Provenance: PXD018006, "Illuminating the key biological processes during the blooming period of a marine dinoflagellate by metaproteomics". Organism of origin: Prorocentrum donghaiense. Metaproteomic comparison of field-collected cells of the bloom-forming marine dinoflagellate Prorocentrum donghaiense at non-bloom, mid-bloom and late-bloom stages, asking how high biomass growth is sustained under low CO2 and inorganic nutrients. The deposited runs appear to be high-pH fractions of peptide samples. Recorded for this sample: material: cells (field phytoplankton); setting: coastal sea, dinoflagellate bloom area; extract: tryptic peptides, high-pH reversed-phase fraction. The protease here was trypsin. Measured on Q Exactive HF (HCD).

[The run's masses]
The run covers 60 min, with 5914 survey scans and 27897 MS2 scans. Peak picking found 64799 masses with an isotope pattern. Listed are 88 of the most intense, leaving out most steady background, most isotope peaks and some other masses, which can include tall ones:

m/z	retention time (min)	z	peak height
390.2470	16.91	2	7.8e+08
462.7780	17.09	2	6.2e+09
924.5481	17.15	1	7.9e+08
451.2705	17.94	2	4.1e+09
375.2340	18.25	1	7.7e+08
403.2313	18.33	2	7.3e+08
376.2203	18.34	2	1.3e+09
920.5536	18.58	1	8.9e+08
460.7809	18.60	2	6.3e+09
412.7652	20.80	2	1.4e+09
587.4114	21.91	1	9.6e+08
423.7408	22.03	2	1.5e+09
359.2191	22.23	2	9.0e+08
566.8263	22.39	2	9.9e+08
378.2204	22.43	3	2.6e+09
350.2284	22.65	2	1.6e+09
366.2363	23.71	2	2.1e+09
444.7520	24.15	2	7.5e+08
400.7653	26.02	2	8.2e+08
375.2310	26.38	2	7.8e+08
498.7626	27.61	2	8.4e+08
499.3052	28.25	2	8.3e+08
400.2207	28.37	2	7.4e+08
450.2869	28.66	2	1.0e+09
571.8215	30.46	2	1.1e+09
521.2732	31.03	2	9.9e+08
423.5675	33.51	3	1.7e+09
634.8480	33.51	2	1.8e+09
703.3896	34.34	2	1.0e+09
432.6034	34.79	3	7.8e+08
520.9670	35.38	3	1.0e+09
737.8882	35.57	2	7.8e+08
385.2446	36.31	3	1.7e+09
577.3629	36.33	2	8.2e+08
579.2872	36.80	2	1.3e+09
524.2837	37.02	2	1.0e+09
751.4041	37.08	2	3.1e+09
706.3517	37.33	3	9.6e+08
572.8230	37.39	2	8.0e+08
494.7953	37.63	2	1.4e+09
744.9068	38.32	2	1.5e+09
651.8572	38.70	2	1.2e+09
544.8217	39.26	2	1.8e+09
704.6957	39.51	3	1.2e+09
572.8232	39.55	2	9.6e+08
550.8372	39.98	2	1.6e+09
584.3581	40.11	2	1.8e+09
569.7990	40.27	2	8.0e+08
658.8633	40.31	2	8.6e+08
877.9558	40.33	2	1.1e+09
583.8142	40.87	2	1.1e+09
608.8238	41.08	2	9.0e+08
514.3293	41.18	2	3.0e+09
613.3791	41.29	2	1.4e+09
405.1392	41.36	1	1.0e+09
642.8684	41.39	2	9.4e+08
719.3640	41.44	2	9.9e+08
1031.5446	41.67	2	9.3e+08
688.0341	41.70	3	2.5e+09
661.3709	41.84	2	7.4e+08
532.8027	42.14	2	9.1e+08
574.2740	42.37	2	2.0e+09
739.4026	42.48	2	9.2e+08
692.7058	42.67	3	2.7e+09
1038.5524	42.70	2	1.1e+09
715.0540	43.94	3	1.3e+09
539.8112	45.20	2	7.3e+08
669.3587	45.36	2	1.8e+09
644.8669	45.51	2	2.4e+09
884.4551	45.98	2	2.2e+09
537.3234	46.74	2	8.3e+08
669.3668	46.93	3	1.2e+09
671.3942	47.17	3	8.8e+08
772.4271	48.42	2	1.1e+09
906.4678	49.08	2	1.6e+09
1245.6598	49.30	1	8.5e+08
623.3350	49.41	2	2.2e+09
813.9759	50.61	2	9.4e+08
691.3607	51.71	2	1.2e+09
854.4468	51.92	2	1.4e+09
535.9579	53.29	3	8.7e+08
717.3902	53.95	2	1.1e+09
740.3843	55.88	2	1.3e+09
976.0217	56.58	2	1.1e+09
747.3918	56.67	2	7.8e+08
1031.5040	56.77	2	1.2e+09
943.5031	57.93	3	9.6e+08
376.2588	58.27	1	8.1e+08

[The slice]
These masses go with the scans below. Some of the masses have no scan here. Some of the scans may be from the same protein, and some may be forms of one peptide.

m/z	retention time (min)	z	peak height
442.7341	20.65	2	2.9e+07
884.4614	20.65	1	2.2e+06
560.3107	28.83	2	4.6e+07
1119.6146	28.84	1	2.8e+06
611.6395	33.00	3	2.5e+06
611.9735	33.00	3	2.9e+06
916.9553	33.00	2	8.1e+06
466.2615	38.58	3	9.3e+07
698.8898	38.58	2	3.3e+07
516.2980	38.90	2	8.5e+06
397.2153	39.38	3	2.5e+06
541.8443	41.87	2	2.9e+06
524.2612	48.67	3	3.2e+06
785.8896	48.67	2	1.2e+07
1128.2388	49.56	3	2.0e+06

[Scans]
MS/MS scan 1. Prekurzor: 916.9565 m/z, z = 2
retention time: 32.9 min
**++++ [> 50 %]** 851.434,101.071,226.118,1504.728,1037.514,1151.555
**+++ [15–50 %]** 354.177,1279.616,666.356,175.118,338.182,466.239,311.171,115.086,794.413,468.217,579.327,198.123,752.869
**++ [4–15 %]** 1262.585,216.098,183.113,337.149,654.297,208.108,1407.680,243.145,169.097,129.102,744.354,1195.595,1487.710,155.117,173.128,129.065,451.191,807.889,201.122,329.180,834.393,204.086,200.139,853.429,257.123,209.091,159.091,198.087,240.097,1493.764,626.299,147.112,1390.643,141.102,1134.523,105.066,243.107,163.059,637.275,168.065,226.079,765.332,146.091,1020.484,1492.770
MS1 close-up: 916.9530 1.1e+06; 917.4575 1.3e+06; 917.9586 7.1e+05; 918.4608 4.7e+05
Proposed peptide: ISQPQQNWGQSLQYR [confident]
Fragment annotation: imm Q at 101.071, imm W at 159.091, a2 at 173.128, y1 at 175.118, b2-H2O at 183.113, int(SQ-H2O) at 198.087, int(QP-CO) at 198.123, b2 at 201.122, int(SQ) at 216.098, int(QP) at 226.118, int(QN) at 243.107, int(QQ) at 257.123, b3-H2O at 311.171, b3 at 329.180, y2 at 338.182, int(QPQ) at 354.177, y3 at 466.239, int(PQQN) at 468.217, y4 at 579.327, int(PQQNW) at 654.297, y5 at 666.356, y12-NH3++ at 744.354, y12++ at 752.869, y6 at 794.413, y13-H2O++ at 807.889, y7 at 851.434, y8-NH3 at 1020.484, y8 at 1037.514, y9-NH3 at 1134.523, y9 at 1151.555, y10-NH3 at 1262.585, y10 at 1279.616, y11-NH3 at 1390.643, y11 at 1407.680, y12-NH3 at 1487.710, y12 at 1504.728

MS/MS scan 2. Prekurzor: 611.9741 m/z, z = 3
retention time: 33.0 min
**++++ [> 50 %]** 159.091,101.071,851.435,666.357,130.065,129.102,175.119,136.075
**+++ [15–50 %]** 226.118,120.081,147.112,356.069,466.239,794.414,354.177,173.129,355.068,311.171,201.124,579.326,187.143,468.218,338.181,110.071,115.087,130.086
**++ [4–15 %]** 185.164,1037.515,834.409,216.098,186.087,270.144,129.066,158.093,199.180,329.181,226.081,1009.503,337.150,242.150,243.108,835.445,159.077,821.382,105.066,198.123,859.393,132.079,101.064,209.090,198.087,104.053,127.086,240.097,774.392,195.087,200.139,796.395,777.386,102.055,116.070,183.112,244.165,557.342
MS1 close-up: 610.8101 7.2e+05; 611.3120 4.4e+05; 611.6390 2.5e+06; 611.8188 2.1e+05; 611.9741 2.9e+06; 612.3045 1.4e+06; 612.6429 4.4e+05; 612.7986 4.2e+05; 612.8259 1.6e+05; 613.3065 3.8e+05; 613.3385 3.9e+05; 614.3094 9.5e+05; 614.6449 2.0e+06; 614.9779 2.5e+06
Proposed peptide: ISQPQQNWGQSLQYR as its M+1 isotope [confident]
Fragment annotation: imm Q at 101.071, imm Y at 136.075, y1-NH3 at 158.093, imm W at 159.091, a2 at 173.129, y1 at 175.119, b2-H2O at 183.112, int(GQ) at 186.087, int(SQ-H2O) at 198.087, int(QP-CO) at 198.123, b2 at 201.124, int(SQ) at 216.098, int(QP) at 226.118, int(LQ) at 242.150, int(QN) at 243.108, b3-H2O at 311.171, b3 at 329.181, y2 at 338.181, int(QPQ) at 354.177, y3 at 466.239, int(PQQN) at 468.218, y4 at 579.326, y5 at 666.357, y6-NH3 at 777.386, y6 at 794.414, b7 at 796.395, y7-NH3 at 834.409, y7 at 851.435, y8 at 1037.515

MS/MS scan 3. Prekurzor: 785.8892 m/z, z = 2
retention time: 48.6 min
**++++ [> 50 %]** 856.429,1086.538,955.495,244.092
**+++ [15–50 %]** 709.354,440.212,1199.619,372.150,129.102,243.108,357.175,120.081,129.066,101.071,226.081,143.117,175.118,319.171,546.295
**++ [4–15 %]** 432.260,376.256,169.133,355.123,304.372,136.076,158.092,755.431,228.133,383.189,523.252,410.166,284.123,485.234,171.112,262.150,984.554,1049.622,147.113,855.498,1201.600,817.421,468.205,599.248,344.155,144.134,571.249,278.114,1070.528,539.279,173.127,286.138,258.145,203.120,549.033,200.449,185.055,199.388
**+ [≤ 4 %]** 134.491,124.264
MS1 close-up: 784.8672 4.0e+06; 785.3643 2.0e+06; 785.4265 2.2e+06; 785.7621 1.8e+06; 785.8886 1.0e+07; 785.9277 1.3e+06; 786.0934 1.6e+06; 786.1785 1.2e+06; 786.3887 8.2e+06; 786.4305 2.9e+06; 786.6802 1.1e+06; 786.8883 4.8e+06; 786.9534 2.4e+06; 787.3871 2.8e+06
Proposed peptide: GANELMVFYNLGSR [confident]
Fragment annotation: a2 at 101.071, imm F at 120.081, b2 at 129.066, imm Y at 136.076, int(LG-CO) at 143.117, y1-NH3 at 158.092, int(LG) at 171.112, y1 at 175.118, b3-NH3 at 226.081, int(NL) at 228.133, b3 at 243.108, int(NE) at 244.092, int(LGS) at 258.145, y2 at 262.150, int(YN) at 278.114, y3 at 319.171, a4 at 344.155, b4-NH3 at 355.123, int(NEL) at 357.175, b4 at 372.150, y4 at 432.260, b5-NH3 at 468.205, b5 at 485.234, y5 at 546.295, b6-NH3 at 599.248, y6 at 709.354, y7 at 856.429, y8 at 955.495, y9 at 1086.538, y10 at 1199.619

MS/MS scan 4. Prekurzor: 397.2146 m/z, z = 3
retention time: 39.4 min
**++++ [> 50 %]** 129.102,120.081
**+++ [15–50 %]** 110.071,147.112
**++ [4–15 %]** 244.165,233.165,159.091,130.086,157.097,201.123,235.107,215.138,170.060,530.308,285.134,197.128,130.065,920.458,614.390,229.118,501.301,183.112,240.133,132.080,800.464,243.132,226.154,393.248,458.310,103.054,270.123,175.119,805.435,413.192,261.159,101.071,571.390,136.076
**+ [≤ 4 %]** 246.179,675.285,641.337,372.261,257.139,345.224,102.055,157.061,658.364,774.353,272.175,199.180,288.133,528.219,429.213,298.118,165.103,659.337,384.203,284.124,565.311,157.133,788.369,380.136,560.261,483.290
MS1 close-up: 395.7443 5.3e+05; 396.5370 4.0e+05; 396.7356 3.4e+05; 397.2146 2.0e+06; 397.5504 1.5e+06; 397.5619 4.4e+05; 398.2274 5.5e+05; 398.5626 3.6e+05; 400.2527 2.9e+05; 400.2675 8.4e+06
Proposed peptide: GVLDFQHFVK [probable]
Fragment annotation: imm Q at 101.071, imm H at 110.071, imm F at 120.081, a2 at 129.102, y1-NH3 at 130.086, y1 at 147.112, b2 at 157.097, y3++ at 197.128, int(LD-CO) at 201.123, int(LD) at 229.118, y2 at 246.179, int(HF-CO) at 257.139, int(HF) at 285.134, int(HFV) at 384.203, y3 at 393.248, int(FQH) at 413.192, int(DFQH) at 528.219, y4 at 530.308, int(FQHF) at 560.261, y5-NH3 at 641.337, y5 at 658.364, y6 at 805.435, y7 at 920.458

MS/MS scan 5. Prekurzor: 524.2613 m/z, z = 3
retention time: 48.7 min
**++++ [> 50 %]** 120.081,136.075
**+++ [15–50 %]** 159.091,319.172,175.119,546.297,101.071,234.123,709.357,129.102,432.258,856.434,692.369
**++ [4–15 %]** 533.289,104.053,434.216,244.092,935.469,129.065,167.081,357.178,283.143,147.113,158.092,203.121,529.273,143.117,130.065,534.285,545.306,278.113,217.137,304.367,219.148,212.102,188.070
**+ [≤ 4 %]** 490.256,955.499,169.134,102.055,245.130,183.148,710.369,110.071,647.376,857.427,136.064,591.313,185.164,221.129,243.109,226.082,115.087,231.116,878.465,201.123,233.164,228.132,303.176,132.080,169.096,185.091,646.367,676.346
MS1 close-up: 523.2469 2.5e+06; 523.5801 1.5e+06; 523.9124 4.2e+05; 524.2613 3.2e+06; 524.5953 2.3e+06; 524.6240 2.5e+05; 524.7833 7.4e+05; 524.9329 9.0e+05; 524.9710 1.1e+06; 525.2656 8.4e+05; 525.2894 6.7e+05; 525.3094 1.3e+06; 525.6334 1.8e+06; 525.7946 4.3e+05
The same neutral mass as scan 3, in a different charge state and at about the same time. Recurring here: scan 3's b3, y1, y3, y4, y5, y6, y7 and y8.
Proposed peptide: GANELMVFYNLGSR [confident]
Fragment annotation: a2 at 101.071, imm E at 102.055, imm M at 104.053, imm F at 120.081, b2 at 129.065, imm Y at 136.075, y1-NH3 at 158.092, y1 at 175.119, int(MV-CO) at 203.121, int(LM-CO) at 217.137, b3-NH3 at 226.082, int(NL) at 228.132, int(MV) at 231.116, b3 at 243.109, int(NE) at 244.092, int(LM) at 245.130, int(YN) at 278.113, y3 at 319.172, int(NEL) at 357.178, y4 at 432.258, y5-NH3 at 529.273, y5 at 546.297, y10-H2O++ at 591.313, y6 at 709.357, y7 at 856.434, y8 at 955.499

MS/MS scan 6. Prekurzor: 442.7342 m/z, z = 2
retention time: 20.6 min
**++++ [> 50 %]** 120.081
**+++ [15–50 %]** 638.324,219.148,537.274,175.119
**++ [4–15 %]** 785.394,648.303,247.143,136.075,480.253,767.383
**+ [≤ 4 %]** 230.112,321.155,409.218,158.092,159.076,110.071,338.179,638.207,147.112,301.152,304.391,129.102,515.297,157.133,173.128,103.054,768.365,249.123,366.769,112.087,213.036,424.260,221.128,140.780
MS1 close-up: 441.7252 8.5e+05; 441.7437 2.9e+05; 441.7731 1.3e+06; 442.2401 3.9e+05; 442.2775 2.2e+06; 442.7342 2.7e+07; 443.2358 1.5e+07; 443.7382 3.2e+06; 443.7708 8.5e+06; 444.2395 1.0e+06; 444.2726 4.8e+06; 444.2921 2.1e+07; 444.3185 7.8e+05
Proposed peptide: VFTGAAYR [confident]
Fragment annotation: imm R-NH3 at 112.087, imm F at 120.081, imm Y at 136.075, y1-NH3 at 158.092, int(TG) at 159.076, y1 at 175.119, a2 at 219.148, int(FT-CO) at 221.128, int(TGA) at 230.112, b2 at 247.143, int(FT) at 249.123, int(TGAA) at 301.152, y2-NH3 at 321.155, y2 at 338.179, y3 at 409.218, y4 at 480.253, y5 at 537.274, y6 at 638.324, y7-H2O at 767.383, y7-NH3 at 768.365, y7 at 785.394

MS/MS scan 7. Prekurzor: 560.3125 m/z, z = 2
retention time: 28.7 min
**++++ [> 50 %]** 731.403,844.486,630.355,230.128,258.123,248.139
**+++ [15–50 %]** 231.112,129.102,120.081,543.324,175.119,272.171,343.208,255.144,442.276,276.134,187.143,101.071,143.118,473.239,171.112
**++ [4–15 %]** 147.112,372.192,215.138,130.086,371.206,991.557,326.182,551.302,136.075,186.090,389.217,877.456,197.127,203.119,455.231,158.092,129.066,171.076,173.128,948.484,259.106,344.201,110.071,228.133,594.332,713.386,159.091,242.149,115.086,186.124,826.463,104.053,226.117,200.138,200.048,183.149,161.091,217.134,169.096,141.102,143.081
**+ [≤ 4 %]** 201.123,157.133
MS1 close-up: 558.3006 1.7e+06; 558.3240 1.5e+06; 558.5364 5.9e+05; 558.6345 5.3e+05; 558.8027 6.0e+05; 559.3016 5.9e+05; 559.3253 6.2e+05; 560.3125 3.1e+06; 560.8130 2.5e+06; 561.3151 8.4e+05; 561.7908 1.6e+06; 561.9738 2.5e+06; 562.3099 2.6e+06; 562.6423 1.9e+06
Proposed peptide: QFLTSTVAPR [confident]
Fragment annotation: a1 at 101.071, imm F at 120.081, int(AP-CO) at 141.102, int(VA-CO) at 143.118, y1-NH3 at 158.092, int(AP) at 169.096, int(VA) at 171.112, int(TV-CO) at 173.128, y1 at 175.119, int(LT-CO) at 187.143, int(LT-H2O) at 197.127, int(TV) at 201.123, int(LT) at 215.138, a2 at 248.139, y2-NH3 at 255.144, b2-H2O at 258.123, b2-NH3 at 259.106, y2 at 272.171, b2 at 276.134, y3-NH3 at 326.182, y3 at 343.208, b3-H2O at 371.206, b3-NH3 at 372.192, b3 at 389.217, y4 at 442.276, b4-NH3 at 473.239, y5 at 543.324, prec-H2O++ at 551.302, y6 at 630.355, y7-H2O at 713.386, y7 at 731.403, y8 at 844.486, y9 at 991.557

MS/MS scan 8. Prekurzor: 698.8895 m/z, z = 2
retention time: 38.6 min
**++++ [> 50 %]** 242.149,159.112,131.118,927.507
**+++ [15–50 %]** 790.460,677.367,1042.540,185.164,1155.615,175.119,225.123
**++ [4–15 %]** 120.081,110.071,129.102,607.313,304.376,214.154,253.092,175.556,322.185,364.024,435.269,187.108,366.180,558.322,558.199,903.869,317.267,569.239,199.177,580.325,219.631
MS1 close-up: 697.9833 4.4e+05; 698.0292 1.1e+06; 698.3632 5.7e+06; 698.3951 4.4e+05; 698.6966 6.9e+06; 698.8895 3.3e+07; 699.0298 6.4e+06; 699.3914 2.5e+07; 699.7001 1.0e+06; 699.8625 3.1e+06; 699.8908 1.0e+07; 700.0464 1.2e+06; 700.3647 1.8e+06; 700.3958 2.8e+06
Proposed peptide: LQIDHINQFLR [confident]
Fragment annotation: imm H at 110.071, imm F at 120.081, y1 at 175.119, a2 at 214.154, b2-NH3 at 225.123, b2 at 242.149, int(DH) at 253.092, y3 at 435.269, b5 at 607.313, y5 at 677.367, y6 at 790.460, y7 at 927.507, y8 at 1042.540, y9 at 1155.615

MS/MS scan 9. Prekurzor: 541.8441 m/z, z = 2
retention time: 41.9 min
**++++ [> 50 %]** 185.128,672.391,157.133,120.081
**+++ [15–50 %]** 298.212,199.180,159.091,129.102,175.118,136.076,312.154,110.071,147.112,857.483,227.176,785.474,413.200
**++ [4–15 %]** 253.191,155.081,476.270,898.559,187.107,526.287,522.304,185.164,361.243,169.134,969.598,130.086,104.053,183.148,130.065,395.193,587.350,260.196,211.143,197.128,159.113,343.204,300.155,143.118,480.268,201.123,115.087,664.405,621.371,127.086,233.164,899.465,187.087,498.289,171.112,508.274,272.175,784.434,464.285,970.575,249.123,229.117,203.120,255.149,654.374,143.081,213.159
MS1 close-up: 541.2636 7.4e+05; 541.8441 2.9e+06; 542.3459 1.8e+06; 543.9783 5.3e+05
Proposed peptide: IALLPVDTLK [confident]
Fragment annotation: y1-H2O at 129.102, y1-NH3 at 130.086, y1 at 147.112, a2 at 157.133, b2 at 185.128, y2 at 260.196, b3 at 298.212, int(PVD) at 312.154, y3 at 361.243, int(PVDT) at 413.200, y4 at 476.270, int(PVDTL) at 526.287, y6-H2O at 654.374, y6 at 672.391, y7 at 785.474, y8 at 898.559, y9 at 969.598

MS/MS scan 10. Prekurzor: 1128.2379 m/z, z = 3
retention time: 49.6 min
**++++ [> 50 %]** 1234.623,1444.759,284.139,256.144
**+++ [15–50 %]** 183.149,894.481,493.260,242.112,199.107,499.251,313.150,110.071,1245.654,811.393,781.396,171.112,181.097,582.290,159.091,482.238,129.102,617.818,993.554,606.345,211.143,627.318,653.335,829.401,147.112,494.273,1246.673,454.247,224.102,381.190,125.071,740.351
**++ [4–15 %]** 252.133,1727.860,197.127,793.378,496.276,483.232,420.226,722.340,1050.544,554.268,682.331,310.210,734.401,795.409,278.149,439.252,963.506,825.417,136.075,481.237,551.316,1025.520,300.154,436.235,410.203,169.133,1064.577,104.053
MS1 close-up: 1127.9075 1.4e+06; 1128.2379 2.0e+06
Proposed peptide: ASTAPTASAAPVIEGMPTPWPLPSSTQQLGSTTK as its M+2 isotope [probable]
Fragment annotation: imm M at 104.053, y1-H2O at 129.102, y1 at 147.112, imm W at 159.091, b3-H2O at 242.112, int(IEG) at 300.154, int(PVI) at 310.210, b4-H2O at 313.150, int(PWP) at 381.190, b5-H2O at 410.203, y4 at 436.235, int(PVIE) at 439.252, int(PTPW) at 482.238, y5 at 493.260, int(PWPL) at 494.273, int(PVIEG) at 496.276, int(PTASAA) at 499.251, b7-H2O at 582.290, y6 at 606.345, y12++ at 617.818, int(PVIEGM) at 627.318, y7 at 734.401, b9-H2O at 740.351, b10-H2O at 811.393, b10 at 829.401, y9 at 963.506, b12 at 1025.520, y10 at 1050.544, y12 at 1234.623, y14 at 1444.759

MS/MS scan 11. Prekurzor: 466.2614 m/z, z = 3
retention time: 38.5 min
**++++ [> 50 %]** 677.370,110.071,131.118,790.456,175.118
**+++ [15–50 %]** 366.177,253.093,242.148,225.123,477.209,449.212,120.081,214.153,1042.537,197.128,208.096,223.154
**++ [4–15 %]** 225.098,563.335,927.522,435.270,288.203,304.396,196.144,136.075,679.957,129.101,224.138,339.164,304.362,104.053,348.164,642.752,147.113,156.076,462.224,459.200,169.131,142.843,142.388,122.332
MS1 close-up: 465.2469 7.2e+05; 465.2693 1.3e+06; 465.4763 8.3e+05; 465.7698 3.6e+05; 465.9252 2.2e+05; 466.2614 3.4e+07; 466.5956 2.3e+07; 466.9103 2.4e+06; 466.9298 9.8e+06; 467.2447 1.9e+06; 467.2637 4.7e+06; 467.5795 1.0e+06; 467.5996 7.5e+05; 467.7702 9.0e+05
Same neutral mass as scan 8, in a different charge state and at about the same time. The peaks in common include that scan's b2, y1, y3, y5, y6, y7 and y8.
Proposed peptide: LQIDHINQFLR [confident]
Fragment annotation: imm H at 110.071, imm F at 120.081, y1 at 175.118, a2 at 214.153, b2-H2O at 224.138, int(DH-CO) at 225.098, b2-NH3 at 225.123, b2 at 242.148, int(DH) at 253.093, y2 at 288.203, int(IDH) at 366.177, y3 at 435.270, y4 at 563.335, y5 at 677.370, y6 at 790.456, y7 at 927.522, y8 at 1042.537

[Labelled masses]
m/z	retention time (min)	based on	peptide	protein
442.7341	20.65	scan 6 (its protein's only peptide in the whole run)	VFTGAAYR	Uncharacterized protein (A0ABN9SXM0) (rests on one peptide)
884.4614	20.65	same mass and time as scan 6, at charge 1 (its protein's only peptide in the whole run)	VFTGAAYR	Uncharacterized protein (A0ABN9SXM0) (rests on one peptide)
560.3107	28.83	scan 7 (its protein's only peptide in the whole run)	QFLTSTVAPR	Eukaryotic translation initiation factor 2A (A0ABN9VQ64) (rests on one peptide)
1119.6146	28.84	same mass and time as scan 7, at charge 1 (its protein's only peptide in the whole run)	QFLTSTVAPR	Eukaryotic translation initiation factor 2A (A0ABN9VQ64) (rests on one peptide)
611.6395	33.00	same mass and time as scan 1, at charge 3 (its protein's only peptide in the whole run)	ISQPQQNWGQSLQYR	NADP-dependent oxidoreductase domain-containing protein (A0ABN9TK53) (rests on one peptide)
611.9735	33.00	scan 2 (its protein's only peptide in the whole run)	ISQPQQNWGQSLQYR as its M+1 isotope	NADP-dependent oxidoreductase domain-containing protein (A0ABN9TK53) (rests on one peptide)
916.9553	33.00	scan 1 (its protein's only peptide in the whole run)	ISQPQQNWGQSLQYR	NADP-dependent oxidoreductase domain-containing protein (A0ABN9TK53) (rests on one peptide)
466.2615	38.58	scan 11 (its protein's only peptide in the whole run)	LQIDHINQFLR	Calpain catalytic domain-containing protein (A0ABN9W7A1) (rests on one peptide)
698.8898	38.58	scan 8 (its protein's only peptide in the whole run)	LQIDHINQFLR	Calpain catalytic domain-containing protein (A0ABN9W7A1) (rests on one peptide)
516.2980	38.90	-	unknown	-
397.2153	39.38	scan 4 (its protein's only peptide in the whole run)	GVLDFQHFVK	Calmodulin (A0ABN9YJA7) (rests on one peptide)
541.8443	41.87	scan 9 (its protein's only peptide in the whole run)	IALLPVDTLK	ADP,ATP carrier protein (A0ABN9X7V5) (rests on one peptide)
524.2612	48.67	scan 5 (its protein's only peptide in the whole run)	GANELMVFYNLGSR	Uncharacterized protein (A0ABN9U1Y1) (rests on one peptide)
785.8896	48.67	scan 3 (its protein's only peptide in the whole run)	GANELMVFYNLGSR	Uncharacterized protein (A0ABN9U1Y1) (rests on one peptide)
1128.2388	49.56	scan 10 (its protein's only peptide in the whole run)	ASTAPTASAAPVIEGMPTPWPLPSSTQQLGSTTK as its M+2 isotope	ABM domain-containing protein (A0ABN9W6T8) (rests on one peptide)